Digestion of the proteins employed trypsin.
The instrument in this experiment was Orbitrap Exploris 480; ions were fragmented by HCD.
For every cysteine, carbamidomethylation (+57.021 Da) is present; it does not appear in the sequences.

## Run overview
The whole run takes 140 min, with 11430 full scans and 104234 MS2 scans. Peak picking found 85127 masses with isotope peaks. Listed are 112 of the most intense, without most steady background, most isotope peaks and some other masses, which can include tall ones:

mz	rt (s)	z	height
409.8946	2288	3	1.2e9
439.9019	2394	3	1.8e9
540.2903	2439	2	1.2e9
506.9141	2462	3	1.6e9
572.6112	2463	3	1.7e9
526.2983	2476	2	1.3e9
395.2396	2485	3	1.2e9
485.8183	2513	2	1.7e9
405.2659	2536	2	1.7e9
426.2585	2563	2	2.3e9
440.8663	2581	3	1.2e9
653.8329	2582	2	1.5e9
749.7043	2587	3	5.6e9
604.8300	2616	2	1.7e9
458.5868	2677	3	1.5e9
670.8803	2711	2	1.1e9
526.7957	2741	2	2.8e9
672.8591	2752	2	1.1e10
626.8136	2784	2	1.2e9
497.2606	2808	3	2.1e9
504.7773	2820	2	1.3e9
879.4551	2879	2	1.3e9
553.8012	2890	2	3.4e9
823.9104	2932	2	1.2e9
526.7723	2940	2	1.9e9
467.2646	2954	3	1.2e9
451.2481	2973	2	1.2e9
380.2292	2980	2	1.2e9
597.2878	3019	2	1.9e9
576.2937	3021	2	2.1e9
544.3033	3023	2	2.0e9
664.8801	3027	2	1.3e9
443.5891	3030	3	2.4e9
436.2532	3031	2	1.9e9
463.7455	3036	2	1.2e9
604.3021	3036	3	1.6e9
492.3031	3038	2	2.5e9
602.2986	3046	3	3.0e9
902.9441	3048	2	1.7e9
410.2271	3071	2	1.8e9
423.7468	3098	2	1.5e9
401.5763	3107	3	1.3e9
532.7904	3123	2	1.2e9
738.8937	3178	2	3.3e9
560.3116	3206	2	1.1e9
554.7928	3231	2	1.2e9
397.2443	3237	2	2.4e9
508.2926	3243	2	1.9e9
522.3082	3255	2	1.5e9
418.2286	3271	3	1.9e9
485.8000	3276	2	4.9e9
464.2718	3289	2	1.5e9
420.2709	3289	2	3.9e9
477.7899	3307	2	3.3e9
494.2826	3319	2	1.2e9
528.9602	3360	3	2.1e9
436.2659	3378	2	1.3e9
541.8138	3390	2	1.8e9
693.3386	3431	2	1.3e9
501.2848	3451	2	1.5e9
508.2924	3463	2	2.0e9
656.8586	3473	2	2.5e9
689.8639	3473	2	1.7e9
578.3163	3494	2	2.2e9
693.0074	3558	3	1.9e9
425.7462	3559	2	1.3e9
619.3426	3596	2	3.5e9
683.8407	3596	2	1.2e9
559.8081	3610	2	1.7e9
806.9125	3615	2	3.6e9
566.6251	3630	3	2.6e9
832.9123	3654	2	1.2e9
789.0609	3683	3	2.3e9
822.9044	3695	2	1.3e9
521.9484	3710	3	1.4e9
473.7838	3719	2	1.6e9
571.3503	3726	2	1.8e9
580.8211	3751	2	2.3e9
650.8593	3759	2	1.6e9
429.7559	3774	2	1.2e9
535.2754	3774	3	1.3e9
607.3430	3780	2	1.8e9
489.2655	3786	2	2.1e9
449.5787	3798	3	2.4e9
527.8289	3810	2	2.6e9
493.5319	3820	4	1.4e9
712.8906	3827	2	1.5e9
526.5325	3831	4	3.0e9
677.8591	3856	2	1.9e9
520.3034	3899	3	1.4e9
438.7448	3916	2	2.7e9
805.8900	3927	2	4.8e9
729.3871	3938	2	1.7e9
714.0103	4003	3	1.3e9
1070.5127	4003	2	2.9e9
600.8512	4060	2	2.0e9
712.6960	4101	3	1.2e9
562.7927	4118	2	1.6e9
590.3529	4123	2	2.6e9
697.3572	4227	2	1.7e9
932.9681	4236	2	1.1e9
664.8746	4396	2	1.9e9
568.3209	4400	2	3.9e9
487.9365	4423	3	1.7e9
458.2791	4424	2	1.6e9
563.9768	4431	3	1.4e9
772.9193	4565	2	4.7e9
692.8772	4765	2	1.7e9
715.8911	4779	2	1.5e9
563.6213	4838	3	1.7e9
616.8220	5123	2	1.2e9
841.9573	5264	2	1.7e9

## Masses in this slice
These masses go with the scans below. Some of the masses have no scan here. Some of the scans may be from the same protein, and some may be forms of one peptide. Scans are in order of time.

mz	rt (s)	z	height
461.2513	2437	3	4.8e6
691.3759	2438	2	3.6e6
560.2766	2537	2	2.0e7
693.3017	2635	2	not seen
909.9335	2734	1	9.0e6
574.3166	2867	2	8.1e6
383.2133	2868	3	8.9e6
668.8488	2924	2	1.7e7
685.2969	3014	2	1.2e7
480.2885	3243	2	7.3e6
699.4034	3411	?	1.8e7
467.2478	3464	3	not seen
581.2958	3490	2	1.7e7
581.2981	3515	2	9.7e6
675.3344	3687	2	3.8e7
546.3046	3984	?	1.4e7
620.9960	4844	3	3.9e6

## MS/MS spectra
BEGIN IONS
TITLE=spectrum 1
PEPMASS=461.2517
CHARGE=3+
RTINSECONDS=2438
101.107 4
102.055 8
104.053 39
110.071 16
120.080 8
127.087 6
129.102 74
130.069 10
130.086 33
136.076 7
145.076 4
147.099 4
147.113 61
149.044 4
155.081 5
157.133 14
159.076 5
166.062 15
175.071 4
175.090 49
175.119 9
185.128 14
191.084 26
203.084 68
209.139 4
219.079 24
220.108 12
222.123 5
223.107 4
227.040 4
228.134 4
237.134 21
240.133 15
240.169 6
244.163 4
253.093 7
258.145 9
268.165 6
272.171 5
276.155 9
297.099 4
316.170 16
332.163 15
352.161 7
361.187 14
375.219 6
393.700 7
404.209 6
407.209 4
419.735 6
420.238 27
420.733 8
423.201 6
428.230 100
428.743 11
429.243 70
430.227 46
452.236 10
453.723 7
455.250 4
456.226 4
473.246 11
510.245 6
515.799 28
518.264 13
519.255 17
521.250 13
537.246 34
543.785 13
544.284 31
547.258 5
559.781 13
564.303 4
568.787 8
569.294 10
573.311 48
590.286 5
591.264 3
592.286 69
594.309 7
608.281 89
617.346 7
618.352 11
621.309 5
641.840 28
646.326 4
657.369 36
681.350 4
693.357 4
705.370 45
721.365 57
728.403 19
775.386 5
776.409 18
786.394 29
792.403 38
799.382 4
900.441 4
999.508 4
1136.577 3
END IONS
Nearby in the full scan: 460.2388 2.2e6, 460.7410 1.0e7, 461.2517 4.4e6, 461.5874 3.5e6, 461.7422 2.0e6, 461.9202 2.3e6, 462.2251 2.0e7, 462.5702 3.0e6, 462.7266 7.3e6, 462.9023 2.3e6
Possible peptides:
1) VHDVREAVETVK | confident
Protein: dihydropteroate synthase (folP, A0AAQ0LK79, Bacteroides intestinalis)
Peak assignments: [(101.107, "imm(K)"), (102.055, "imm(E)"), (110.071, "imm(H)"), (129.102, "y1-H2O"), (130.086, "y1-NH3"), (147.113, "y1"), (209.139, "a2"), (237.134, "b2"), (352.161, "b3"), (404.209, "b7(2+)"), (428.230, "y11(3+)"), (455.250, "p-H2O(3+)"), (515.799, "y9(2+)"), (518.264, "b9(2+)"), (559.781, "b10-H2O(2+)"), (564.303, "y10-H2O(2+)"), (568.787, "b10(2+)"), (573.311, "y10(2+)"), (641.840, "y11(2+)"), (1136.577, "b10")]
Probably mixed in: MAIANTM[Oxidation]R (2+, m/z 462.23): y1 175.119, b2 203.084, b3 316.170, y3 423.201, y4 537.246, y5 608.281, y6 721.365, y7 792.403

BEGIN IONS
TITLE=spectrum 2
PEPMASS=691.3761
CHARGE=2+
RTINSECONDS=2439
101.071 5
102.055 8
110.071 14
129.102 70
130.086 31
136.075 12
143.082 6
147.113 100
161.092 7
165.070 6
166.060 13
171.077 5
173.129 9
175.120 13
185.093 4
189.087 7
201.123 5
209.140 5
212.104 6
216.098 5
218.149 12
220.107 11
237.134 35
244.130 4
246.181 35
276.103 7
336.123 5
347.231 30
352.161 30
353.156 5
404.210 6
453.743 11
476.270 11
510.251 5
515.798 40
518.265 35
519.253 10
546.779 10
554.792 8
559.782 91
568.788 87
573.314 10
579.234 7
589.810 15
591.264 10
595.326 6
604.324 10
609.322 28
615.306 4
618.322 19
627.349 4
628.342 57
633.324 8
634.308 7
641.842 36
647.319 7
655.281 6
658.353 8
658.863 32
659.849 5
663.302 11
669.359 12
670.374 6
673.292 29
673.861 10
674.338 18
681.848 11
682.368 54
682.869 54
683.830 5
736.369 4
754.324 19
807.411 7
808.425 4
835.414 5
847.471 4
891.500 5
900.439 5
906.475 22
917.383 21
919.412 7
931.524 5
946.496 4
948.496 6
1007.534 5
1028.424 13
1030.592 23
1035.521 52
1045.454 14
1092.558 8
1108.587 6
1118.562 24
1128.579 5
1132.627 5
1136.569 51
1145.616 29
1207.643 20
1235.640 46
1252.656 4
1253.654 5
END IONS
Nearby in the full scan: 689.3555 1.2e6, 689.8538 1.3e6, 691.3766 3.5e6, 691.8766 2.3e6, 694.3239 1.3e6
Same neutral mass as scan 1, at another charge and at about the same time. Recurring here: scan 1's b7(2+), b9(2+), b10, b10(2+), y1, y9(2+), y10(2+) and y11(2+).
Possible peptides:
1) VHDVREAVETVK | confident
Protein: dihydropteroate synthase (folP, A0AAQ0LK79, Bacteroides intestinalis)
Peak assignments: [(102.055, "imm(E)"), (110.071, "imm(H)"), (129.102, "y1-H2O"), (130.086, "y1-NH3"), (147.113, "y1"), (173.129, "int(TV-CO)"), (201.123, "int(TV)"), (209.140, "a2"), (237.134, "b2"), (246.181, "y2"), (347.231, "y3"), (352.161, "b3"), (404.210, "b7(2+)"), (453.743, "b8(2+)"), (476.270, "y4"), (515.798, "y9(2+)"), (518.265, "b9(2+)"), (559.782, "b10-H2O(2+)"), (568.788, "b10(2+)"), (573.314, "y10(2+)"), (609.322, "b11-H2O(2+)"), (618.322, "b11(2+)"), (633.324, "y11-NH3(2+)"), (641.842, "y11(2+)"), (682.368, "p-H2O(2+)"), (682.869, "p-NH3(2+)"), (736.369, "b6"), (807.411, "b7"), (906.475, "b8"), (931.524, "y8"), (1030.592, "y9"), (1035.521, "b9"), (1118.562, "b10-H2O"), (1136.569, "b10"), (1145.616, "y10"), (1207.643, "a11"), (1235.640, "b11")]

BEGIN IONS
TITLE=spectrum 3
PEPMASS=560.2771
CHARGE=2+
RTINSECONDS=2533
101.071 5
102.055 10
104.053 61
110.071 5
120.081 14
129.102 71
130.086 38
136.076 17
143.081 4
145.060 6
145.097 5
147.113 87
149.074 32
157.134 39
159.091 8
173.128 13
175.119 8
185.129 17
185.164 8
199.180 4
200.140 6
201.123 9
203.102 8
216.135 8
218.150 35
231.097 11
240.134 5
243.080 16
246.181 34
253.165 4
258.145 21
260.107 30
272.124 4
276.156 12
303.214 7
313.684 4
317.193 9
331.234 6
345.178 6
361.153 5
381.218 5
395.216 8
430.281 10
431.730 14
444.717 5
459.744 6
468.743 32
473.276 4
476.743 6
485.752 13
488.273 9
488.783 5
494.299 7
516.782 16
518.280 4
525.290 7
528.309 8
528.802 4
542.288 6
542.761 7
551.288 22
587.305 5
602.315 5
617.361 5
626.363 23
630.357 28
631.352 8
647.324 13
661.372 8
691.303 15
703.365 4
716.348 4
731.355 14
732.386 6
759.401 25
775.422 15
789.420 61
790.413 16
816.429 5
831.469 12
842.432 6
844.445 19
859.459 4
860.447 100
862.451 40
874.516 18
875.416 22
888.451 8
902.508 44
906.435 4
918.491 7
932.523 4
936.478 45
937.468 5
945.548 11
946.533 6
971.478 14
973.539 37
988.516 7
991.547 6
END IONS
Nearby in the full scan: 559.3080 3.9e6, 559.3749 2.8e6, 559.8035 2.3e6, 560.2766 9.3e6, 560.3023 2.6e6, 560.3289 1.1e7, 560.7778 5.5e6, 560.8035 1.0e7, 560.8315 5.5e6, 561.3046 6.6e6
Possible peptides:
1) MQTEAEIAAR | confident
Protein: dihydropteroate synthase (folP, A0AAQ0LK79, Bacteroides intestinalis)
Peak assignments: [(101.071, "imm(Q)"), (102.055, "imm(E)"), (104.053, "imm(M)"), (175.119, "y1"), (243.080, "b2-NH3"), (260.107, "b2"), (317.193, "y3"), (361.153, "b3"), (430.281, "y4"), (485.752, "y9-H2O(2+)"), (542.288, "y5-NH3"), (630.357, "y6"), (759.401, "y7"), (842.432, "y8-H2O"), (860.447, "y8"), (971.478, "y9-NH3")]
Probably mixed in: IRQVEYLAK (2+, m/z 560.33): y1 147.113, y2 218.150, y3 331.234, y4 494.299, b5 626.363, b7 902.508

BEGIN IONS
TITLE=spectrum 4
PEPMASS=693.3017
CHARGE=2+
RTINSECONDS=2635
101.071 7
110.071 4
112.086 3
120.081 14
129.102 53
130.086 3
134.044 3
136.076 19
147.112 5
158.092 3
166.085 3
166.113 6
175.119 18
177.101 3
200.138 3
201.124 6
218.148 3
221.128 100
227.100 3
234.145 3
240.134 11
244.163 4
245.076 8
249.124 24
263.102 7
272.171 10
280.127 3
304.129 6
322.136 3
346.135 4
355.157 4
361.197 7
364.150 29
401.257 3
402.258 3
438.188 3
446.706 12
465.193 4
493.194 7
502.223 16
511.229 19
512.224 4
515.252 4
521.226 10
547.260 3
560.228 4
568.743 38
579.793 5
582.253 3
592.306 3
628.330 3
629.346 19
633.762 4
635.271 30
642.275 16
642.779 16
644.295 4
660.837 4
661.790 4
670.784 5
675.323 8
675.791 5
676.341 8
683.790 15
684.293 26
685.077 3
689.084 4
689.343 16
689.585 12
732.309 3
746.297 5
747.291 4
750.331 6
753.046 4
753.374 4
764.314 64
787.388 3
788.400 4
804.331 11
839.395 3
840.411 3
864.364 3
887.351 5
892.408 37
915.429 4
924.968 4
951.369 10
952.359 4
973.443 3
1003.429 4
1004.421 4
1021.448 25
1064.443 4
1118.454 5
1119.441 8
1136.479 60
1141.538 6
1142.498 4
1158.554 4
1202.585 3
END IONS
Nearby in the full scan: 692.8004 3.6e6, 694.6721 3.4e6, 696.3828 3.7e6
Possible peptides:
1) ASYLM[Oxidation]CENEPR | probable
Protein: Oxidoreductase, NAD-binding domain protein (HMPREF2531_00615, A0A139LTJ3, Bacteroides intestinalis)
Peak assignments: [(112.086, "imm(R-NH3)"), (136.076, "imm(Y)"), (158.092, "y1-NH3"), (175.119, "y1"), (272.171, "y2"), (304.129, "b3-H2O"), (322.136, "b3"), (515.252, "y4"), (582.253, "b5"), (644.295, "y5"), (684.293, "p-H2O(2+)"), (804.331, "y6"), (951.369, "y7"), (1064.443, "y8")]

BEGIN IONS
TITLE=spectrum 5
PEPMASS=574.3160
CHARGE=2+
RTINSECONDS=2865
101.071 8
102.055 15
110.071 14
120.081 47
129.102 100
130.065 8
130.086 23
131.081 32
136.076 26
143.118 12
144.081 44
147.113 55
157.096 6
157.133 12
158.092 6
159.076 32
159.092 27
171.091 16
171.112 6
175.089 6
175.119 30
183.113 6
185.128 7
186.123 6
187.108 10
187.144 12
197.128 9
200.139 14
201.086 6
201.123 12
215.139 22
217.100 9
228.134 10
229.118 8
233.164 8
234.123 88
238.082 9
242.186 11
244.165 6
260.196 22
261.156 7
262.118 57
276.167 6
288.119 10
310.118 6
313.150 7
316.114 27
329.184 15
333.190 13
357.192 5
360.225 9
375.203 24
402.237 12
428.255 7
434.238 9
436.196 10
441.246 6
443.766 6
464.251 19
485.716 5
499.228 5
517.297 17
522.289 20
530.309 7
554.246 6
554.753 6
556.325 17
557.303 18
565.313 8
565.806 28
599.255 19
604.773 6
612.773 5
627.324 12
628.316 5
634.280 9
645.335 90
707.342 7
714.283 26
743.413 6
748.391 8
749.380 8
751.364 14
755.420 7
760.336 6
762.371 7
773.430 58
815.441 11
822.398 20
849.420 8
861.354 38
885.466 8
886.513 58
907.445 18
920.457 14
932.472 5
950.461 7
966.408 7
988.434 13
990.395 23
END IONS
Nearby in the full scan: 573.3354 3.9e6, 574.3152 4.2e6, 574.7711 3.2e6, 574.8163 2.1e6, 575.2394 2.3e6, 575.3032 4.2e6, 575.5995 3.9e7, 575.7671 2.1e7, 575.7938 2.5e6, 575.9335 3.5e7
Possible peptides:
1) NFIKPNTWK | confident
Protein: Oxidoreductase, NAD-binding domain protein (HMPREF2531_00615, A0A139LTJ3, Bacteroides intestinalis)
Peak assignments: [(120.081, "imm(F)"), (129.102, "y1-H2O"), (130.086, "y1-NH3"), (147.113, "y1"), (159.092, "imm(W)"), (234.123, "a2"), (262.118, "b2"), (313.150, "int(PNT)"), (333.190, "y2"), (357.192, "b3-H2O"), (375.203, "b3"), (434.238, "y3"), (441.246, "int(KPNT)"), (443.766, "y7(2+)"), (499.228, "int(PNTW)"), (517.297, "y8(2+)"), (565.313, "p-H2O(2+)"), (565.806, "p-NH3(2+)"), (627.324, "y5-H2O"), (628.316, "y5-NH3"), (645.335, "y5"), (755.420, "y6-H2O"), (773.430, "y6"), (815.441, "b7"), (886.513, "y7")]
Probably mixed in: SAEFDYCTR (2+, m/z 574.74): b2 159.076, y1 175.119, y2 276.167, b3 288.119, y3 436.196, y5 714.283, y6 861.354, y7 990.395

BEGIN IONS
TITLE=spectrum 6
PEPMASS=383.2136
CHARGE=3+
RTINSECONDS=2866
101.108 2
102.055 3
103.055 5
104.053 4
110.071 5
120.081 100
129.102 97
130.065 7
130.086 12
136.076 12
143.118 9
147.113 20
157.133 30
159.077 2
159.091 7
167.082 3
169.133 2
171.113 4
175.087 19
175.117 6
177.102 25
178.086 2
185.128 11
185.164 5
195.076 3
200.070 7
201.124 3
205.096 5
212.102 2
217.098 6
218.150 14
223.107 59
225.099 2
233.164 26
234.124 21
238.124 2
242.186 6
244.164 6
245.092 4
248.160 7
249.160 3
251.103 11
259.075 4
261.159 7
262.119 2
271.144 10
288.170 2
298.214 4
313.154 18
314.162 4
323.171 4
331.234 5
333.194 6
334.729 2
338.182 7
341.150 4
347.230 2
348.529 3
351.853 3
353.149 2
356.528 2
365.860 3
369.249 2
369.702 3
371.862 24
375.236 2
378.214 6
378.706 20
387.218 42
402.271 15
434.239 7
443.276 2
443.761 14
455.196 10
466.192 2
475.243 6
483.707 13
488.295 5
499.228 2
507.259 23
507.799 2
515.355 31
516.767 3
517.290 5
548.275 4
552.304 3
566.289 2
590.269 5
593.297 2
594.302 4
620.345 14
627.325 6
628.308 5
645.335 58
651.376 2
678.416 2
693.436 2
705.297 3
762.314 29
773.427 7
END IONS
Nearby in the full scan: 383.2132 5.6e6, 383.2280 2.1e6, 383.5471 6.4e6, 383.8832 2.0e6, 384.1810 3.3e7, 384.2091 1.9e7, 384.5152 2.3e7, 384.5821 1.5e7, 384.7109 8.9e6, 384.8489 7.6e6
The same neutral mass as scan 5, in a different charge state and at about the same time. Shared peaks include that scan's b2, y1, y2, y3, y5, y6, y7(2+) and y8(2+).
Possible peptides:
1) NFIKPNTWK | confident
Protein: Oxidoreductase, NAD-binding domain protein (HMPREF2531_00615, A0A139LTJ3, Bacteroides intestinalis)
Peak assignments: [(101.108, "imm(K)"), (120.081, "imm(F)"), (129.102, "y1-H2O"), (130.086, "y1-NH3"), (147.113, "y1"), (159.091, "imm(W)"), (234.124, "a2"), (245.092, "b2-NH3"), (262.119, "b2"), (314.162, "y5-H2O(2+)"), (323.171, "y5(2+)"), (333.194, "y2"), (378.214, "y6-H2O(2+)"), (378.706, "y6-NH3(2+)"), (387.218, "y6(2+)"), (434.239, "y3"), (443.761, "y7(2+)"), (499.228, "int(PNTW)"), (517.290, "y8(2+)"), (627.325, "y5-H2O"), (628.308, "y5-NH3"), (645.335, "y5"), (773.427, "y6")]
Probably mixed in: ALGFGDDHYR (3+, m/z 384.18): y1 175.117, b2 185.128, y2 338.182, y3 475.243, y4 590.269, y5 705.297, y6 762.314

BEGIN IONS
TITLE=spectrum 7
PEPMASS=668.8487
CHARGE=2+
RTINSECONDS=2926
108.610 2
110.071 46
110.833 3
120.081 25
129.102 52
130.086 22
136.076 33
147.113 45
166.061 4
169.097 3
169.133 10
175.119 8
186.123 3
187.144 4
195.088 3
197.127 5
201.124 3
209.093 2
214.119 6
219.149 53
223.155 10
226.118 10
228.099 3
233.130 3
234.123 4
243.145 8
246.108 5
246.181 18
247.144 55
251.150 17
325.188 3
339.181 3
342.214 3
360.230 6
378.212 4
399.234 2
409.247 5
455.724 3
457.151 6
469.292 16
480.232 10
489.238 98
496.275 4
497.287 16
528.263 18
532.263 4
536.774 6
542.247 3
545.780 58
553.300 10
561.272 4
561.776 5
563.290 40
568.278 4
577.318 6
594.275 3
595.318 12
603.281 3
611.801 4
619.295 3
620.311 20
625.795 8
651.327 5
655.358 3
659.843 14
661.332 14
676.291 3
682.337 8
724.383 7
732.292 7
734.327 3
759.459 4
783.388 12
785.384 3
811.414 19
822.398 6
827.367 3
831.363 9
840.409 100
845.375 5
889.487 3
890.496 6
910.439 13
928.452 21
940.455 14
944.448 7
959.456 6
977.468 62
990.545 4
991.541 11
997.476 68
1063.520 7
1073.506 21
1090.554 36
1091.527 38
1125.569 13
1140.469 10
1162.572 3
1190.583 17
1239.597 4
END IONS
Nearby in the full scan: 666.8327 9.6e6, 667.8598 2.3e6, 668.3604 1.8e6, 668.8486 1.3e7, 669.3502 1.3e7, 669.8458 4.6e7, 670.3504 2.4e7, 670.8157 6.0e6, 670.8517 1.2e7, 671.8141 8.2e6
Possible peptides:
1) FVLHGTEGSYVK | confident
Protein: Oxidoreductase, NAD-binding domain protein (HMPREF2531_00615, A0A139LTJ3, Bacteroides intestinalis)
Peak assignments: [(110.071, "imm(H)"), (120.081, "imm(F)"), (129.102, "y1-H2O"), (130.086, "y1-NH3"), (136.076, "imm(Y)"), (147.113, "y1"), (195.088, "int(HG)"), (219.149, "a2"), (223.155, "int(LH-CO)"), (246.181, "y2"), (247.144, "b2"), (251.150, "int(LH)"), (342.214, "b3-H2O"), (360.230, "b3"), (409.247, "y3"), (455.724, "b9-H2O(2+)"), (469.292, "a4"), (480.232, "y9-H2O(2+)"), (489.238, "y9(2+)"), (496.275, "y4"), (497.287, "b4"), (536.774, "y10-H2O(2+)"), (545.780, "y10(2+)"), (553.300, "y5"), (595.318, "y11(2+)"), (655.358, "b6"), (659.843, "p-H2O(2+)"), (682.337, "y6"), (783.388, "y7"), (822.398, "y8-H2O"), (840.409, "y8"), (910.439, "b9-H2O"), (928.452, "b9"), (959.456, "y9-H2O"), (977.468, "y9"), (1073.506, "b10-H2O"), (1090.554, "y10"), (1190.583, "b11")]
Probably mixed in: VNKGESFSMLAR (2+, m/z 669.85): y1 175.119, b2 214.119, b4 399.234, y6 724.383, y7 811.414, y8 940.455, y9 997.476, y10 1125.569

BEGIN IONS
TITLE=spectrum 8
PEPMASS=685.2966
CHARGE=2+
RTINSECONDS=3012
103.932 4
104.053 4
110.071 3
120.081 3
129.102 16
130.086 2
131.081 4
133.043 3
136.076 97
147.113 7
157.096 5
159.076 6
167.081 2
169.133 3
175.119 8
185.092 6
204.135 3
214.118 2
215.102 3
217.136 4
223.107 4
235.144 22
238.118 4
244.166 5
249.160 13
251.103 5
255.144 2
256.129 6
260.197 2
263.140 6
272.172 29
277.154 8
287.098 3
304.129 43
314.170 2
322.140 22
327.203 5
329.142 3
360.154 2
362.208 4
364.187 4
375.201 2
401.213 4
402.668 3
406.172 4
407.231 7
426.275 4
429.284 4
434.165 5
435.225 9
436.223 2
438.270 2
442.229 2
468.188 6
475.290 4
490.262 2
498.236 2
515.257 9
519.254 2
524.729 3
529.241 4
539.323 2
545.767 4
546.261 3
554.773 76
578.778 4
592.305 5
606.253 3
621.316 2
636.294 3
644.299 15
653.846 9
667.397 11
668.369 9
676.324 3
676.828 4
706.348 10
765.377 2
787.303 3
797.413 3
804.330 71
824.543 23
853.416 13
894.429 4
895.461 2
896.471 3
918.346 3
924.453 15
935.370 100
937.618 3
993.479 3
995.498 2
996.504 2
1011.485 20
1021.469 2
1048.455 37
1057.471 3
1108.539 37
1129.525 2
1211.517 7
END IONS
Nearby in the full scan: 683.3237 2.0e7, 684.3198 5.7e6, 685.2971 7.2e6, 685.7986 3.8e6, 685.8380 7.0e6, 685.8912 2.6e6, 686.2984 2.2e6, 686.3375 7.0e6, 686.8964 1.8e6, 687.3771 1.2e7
Relative to scan 4, this peptide measures about 16.01 Da lighter. Shared peaks include scan 4's b3, y1, y2, y4, y5 and y6. Shifted by that mass: that scan's y7 to 935.370, y8 to 1048.455.
Possible peptides:
1) ASYLMCENEPR | confident
Protein: Oxidoreductase, NAD-binding domain protein (HMPREF2531_00615, A0A139LTJ3, Bacteroides intestinalis)
Peak assignments: [(104.053, "imm(M)"), (131.081, "a2"), (133.043, "imm(C(cam))"), (136.076, "imm(Y)"), (159.076, "b2"), (175.119, "y1"), (223.107, "int(SY-CO)"), (249.160, "int(YL-CO)"), (251.103, "int(SY)"), (255.144, "y2-NH3"), (272.172, "y2"), (277.154, "int(YL)"), (304.129, "b3-H2O"), (322.140, "b3"), (364.187, "int(SYL)"), (401.213, "y3"), (402.668, "y6(2+)"), (407.231, "a4"), (435.225, "b4"), (468.188, "y7(2+)"), (515.257, "y4"), (524.729, "y8(2+)"), (644.299, "y5"), (787.303, "y6-NH3"), (804.330, "y6"), (918.346, "y7-NH3"), (935.370, "y7"), (1048.455, "y8"), (1211.517, "y9")]
Probably mixed in: YVPSAFNSQTTR (2+, m/z 685.84): b2 263.140, y5 592.305, y6 706.348, y7 853.416, y8 924.453, y9 1011.485, y10 1108.539

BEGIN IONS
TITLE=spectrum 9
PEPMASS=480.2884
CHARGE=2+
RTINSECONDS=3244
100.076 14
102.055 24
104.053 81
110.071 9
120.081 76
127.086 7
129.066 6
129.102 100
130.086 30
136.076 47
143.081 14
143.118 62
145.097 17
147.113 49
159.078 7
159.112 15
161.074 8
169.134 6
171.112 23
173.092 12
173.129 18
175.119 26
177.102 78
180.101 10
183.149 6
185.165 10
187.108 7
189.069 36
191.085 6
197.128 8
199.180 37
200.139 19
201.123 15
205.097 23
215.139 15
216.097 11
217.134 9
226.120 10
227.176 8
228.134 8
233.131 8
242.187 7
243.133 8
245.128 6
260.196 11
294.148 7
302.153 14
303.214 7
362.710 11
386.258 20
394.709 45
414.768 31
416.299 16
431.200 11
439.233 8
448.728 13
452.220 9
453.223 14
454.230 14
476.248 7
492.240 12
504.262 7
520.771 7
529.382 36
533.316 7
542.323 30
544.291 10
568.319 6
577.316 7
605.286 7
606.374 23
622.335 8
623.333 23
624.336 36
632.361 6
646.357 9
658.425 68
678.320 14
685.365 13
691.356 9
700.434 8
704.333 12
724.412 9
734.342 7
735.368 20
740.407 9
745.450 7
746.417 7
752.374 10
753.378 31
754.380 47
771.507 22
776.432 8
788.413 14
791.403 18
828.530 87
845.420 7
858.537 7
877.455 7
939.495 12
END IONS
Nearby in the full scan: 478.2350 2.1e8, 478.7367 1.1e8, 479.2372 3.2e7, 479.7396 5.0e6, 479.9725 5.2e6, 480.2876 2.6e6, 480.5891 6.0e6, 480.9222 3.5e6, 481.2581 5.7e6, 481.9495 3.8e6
Possible peptides:
1) MGLEILRK | confident
Protein: dihydropteroate synthase (folP, A0AAQ0LK79, Bacteroides intestinalis)
Peak assignments: [(102.055, "imm(E)"), (104.053, "imm(M)"), (129.102, "y1-H2O"), (130.086, "y1-NH3"), (147.113, "y1"), (161.074, "a2"), (189.069, "b2"), (302.153, "b3"), (303.214, "y2"), (386.258, "y6(2+)"), (414.768, "y7(2+)"), (416.299, "y3"), (431.200, "b4"), (529.382, "y4"), (658.425, "y5"), (771.507, "y6"), (828.530, "y7")]

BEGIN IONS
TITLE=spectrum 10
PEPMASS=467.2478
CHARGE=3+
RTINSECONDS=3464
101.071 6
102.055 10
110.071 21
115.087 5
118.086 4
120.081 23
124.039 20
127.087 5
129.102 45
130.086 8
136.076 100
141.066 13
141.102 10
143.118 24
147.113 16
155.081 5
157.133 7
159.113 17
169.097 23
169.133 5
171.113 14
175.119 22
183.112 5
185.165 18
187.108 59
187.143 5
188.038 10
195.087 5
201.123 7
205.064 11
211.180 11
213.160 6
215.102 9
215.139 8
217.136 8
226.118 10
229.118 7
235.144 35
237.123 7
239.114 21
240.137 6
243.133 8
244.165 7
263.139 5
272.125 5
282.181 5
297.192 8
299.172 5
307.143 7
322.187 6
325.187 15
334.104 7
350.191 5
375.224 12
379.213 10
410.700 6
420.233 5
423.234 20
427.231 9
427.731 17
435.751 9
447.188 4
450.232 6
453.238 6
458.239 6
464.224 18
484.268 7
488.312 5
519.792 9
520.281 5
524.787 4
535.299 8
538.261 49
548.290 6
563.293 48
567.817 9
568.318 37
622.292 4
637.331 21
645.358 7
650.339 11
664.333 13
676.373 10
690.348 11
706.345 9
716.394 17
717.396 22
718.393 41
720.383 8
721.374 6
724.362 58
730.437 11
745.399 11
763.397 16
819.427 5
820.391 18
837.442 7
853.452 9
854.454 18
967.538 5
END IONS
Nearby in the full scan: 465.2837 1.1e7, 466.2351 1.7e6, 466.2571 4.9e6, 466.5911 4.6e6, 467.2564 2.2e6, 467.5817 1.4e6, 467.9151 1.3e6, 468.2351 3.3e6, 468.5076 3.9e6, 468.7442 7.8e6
Possible peptides:
1) THPGAVISVDTFR | confident
Protein: dihydropteroate synthase (folP, A0AAQ0LK79, Bacteroides intestinalis)
Peak assignments: [(110.071, "imm(H)"), (120.081, "imm(F)"), (175.119, "y1"), (226.118, "int(PGA)"), (239.114, "b2"), (322.187, "y2"), (325.187, "int(PGAV)"), (423.234, "y3"), (464.224, "b5"), (535.299, "a6"), (538.261, "y4"), (563.293, "b6"), (637.331, "y5"), (676.373, "b7"), (706.345, "y6-H2O"), (724.362, "y6"), (745.399, "b8-H2O"), (819.427, "y7-H2O"), (837.442, "y7")]

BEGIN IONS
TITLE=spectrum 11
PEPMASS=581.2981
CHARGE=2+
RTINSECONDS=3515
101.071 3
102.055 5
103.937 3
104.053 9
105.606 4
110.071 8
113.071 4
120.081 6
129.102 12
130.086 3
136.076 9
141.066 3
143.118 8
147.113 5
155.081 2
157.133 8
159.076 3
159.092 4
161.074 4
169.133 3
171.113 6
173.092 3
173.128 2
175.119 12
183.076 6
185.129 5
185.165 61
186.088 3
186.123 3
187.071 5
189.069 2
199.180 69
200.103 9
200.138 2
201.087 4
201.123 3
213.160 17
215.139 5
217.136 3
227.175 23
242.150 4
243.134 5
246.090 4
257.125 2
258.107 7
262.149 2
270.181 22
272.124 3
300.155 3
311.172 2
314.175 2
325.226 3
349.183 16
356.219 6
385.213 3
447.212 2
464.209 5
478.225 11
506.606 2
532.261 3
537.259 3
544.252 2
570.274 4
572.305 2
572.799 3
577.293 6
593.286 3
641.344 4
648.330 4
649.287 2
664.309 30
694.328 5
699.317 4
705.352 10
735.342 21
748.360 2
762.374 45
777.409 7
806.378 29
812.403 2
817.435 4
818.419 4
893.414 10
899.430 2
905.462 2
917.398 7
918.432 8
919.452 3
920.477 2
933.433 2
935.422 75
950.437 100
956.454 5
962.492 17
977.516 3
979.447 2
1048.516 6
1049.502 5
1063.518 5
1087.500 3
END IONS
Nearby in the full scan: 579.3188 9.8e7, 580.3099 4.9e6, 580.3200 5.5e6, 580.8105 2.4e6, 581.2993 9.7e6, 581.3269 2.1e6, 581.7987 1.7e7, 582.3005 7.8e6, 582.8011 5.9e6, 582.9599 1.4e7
Possible peptides:
1) LIEAAWESSR | confident
Protein: Oxidoreductase, NAD-binding domain protein (HMPREF2531_00615, A0A139LTJ3, Bacteroides intestinalis)
Peak assignments: [(102.055, "imm(E)"), (159.092, "imm(W)"), (175.119, "y1"), (199.180, "a2"), (227.175, "b2"), (262.149, "y2"), (272.124, "int(EAA)"), (349.183, "y3"), (356.219, "b3"), (478.225, "y4"), (664.309, "y5"), (735.342, "y6"), (806.378, "y7"), (935.422, "y8")]
Probably mixed in: VIGMGGALDSSR (2+, m/z 581.80): b2 213.160, b3 270.181, y4 464.209, y5 577.293, y6 648.330, y7 705.352, y8 762.374, y9 893.414, y10 950.437, y11 1063.518

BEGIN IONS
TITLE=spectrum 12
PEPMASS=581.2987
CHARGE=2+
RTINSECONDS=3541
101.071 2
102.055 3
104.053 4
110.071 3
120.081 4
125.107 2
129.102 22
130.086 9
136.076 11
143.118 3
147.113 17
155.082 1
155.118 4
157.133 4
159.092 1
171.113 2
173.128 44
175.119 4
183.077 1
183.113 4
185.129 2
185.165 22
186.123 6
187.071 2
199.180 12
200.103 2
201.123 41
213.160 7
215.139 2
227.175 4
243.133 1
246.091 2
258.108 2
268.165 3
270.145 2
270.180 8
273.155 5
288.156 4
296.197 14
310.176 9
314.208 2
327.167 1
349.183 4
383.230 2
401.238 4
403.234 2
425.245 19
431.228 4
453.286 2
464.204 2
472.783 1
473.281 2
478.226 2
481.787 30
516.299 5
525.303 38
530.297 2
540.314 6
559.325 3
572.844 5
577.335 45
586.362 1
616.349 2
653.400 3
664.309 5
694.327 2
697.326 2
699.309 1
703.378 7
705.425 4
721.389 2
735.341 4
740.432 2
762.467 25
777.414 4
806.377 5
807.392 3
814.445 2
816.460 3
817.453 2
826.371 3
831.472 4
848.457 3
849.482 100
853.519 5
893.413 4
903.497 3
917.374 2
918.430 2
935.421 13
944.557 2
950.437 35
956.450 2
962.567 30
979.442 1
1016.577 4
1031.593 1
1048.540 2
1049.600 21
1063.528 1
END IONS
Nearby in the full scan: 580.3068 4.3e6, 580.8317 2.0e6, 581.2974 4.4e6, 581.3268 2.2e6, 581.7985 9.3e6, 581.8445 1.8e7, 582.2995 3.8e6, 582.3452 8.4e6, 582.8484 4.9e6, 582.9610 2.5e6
The same precursor as scan 11 and at about the same time. The peaks in common include that scan's b2, y1, y3, y4, y5, y6, y7 and y8.
Possible peptides:
1) LIEAAWESSR | probable
Protein: Oxidoreductase, NAD-binding domain protein (HMPREF2531_00615, A0A139LTJ3, Bacteroides intestinalis)
Peak assignments: [(102.055, "imm(E)"), (159.092, "imm(W)"), (175.119, "y1"), (199.180, "a2"), (227.175, "b2"), (349.183, "y3"), (478.226, "y4"), (664.309, "y5"), (735.341, "y6"), (806.377, "y7"), (935.421, "y8")]

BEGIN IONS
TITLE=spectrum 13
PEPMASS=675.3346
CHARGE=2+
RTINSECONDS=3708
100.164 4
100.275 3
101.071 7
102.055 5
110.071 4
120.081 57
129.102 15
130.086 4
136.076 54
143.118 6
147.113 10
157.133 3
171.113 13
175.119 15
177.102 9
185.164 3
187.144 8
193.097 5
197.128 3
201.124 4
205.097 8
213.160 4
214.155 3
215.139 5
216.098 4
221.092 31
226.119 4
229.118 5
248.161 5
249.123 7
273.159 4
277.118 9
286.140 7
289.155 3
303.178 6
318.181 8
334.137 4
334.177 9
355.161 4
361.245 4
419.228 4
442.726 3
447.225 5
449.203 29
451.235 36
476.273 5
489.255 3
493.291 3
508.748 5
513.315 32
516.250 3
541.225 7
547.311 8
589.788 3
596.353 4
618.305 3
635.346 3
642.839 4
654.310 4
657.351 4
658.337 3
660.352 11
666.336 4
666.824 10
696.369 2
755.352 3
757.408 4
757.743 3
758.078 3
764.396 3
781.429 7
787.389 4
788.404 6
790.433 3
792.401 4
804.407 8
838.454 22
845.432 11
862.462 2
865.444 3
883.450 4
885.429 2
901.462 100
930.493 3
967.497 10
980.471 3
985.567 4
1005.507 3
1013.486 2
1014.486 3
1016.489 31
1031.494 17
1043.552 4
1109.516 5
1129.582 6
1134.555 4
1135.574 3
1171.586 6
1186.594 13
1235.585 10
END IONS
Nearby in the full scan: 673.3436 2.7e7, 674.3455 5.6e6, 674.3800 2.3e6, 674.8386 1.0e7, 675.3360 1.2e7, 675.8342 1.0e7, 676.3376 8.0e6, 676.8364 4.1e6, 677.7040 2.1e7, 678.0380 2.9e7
Possible peptides:
1) YGLDPQEADLTK | confident
Protein: Oxidoreductase, NAD-binding domain protein (HMPREF2531_00615, A0A139LTJ3, Bacteroides intestinalis)
Peak assignments: [(101.071, "imm(Q)"), (102.055, "imm(E)"), (129.102, "y1-H2O"), (130.086, "y1-NH3"), (136.076, "imm(Y)"), (147.113, "y1"), (187.144, "int(LT-CO)"), (193.097, "a2"), (197.128, "int(LT-H2O)"), (201.124, "int(LD-CO)"), (215.139, "int(LT)"), (221.092, "b2"), (226.119, "int(PQ)"), (229.118, "int(LD)"), (248.161, "y2"), (286.140, "int(GLD)"), (334.177, "b3"), (355.161, "int(PQE)"), (361.245, "y3"), (442.726, "y8-NH3(2+)"), (449.203, "b4"), (451.235, "y8(2+)"), (476.273, "y4"), (508.748, "y9(2+)"), (541.225, "int(PQEAD)"), (547.311, "y5"), (654.310, "int(PQEADL)"), (658.337, "y6-H2O"), (666.824, "p-NH3(2+)"), (787.389, "y7-NH3"), (804.407, "y7"), (883.450, "y8-H2O"), (901.462, "y8"), (1016.489, "y9"), (1129.582, "y10"), (1186.594, "y11")]
Probably mixed in: IGFEGGQM[Oxidation]PIQR (2+, m/z 674.84): b2 171.113, y1 175.119, y2 303.178, b3 318.181, b4 447.225, y4 513.315, y5 660.352, y6 788.404, y7 845.432, y9 1031.494, y11 1235.585

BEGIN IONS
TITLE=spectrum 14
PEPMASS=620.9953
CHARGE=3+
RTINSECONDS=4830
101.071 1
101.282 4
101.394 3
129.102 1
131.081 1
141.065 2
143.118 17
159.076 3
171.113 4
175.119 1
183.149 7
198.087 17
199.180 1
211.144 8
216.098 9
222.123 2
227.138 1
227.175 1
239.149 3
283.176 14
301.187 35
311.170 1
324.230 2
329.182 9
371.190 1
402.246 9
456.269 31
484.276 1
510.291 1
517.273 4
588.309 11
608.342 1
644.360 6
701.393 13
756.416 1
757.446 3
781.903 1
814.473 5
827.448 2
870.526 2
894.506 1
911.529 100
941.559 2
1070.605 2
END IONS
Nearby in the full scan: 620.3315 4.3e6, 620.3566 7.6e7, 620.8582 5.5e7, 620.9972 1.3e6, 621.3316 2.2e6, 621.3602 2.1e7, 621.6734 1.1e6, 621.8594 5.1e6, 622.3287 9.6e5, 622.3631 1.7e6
Possible peptides: no reliable match
Part of the spectrum fits: GTGIPLIADGGLR (2+, m/z 620.36): b2 159.076, y1 175.119, b3 216.098, b4 329.182, y4 402.246, y5 517.273, y6 588.309, y7 701.393, y8 814.473, y9 911.529

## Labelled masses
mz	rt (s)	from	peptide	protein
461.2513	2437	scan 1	VHDVREAVETVK	folP
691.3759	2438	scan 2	VHDVREAVETVK	folP
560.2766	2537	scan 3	MQTEAEIAAR	folP
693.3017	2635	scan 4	ASYLM[Oxidation]CENEPR	Oxidoreductase, NAD-binding domain protein (A0A139LTJ3)
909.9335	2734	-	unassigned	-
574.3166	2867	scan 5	NFIKPNTWK	Oxidoreductase, NAD-binding domain protein (A0A139LTJ3)
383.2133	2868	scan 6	NFIKPNTWK	Oxidoreductase, NAD-binding domain protein (A0A139LTJ3)
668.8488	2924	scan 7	FVLHGTEGSYVK	Oxidoreductase, NAD-binding domain protein (A0A139LTJ3)
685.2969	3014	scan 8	ASYLMCENEPR	Oxidoreductase, NAD-binding domain protein (A0A139LTJ3)
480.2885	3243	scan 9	MGLEILRK	folP
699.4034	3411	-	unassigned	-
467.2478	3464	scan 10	THPGAVISVDTFR	folP
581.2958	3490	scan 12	LIEAAWESSR	Oxidoreductase, NAD-binding domain protein (A0A139LTJ3)
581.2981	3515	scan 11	LIEAAWESSR	Oxidoreductase, NAD-binding domain protein (A0A139LTJ3)
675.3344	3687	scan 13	YGLDPQEADLTK	Oxidoreductase, NAD-binding domain protein (A0A139LTJ3)
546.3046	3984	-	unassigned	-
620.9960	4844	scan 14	unassigned	-

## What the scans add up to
- Scans 1, 2, 3, 9 and 10: 4 peptides of dihydropteroate synthase (folP, A0AAQ0LK79, Bacteroides intestinalis). These scans cover residues 40-49, 86-106 and 263-274 of its 288 residues.
- Scans 4, 5, 6, 7, 8, 11, 12 and 13: 5 peptides of Oxidoreductase, NAD-binding domain protein (HMPREF2531_00615, A0A139LTJ3, Bacteroides intestinalis). These scans cover residues 175-183, 250-284 and 354-363 of its 370 residues.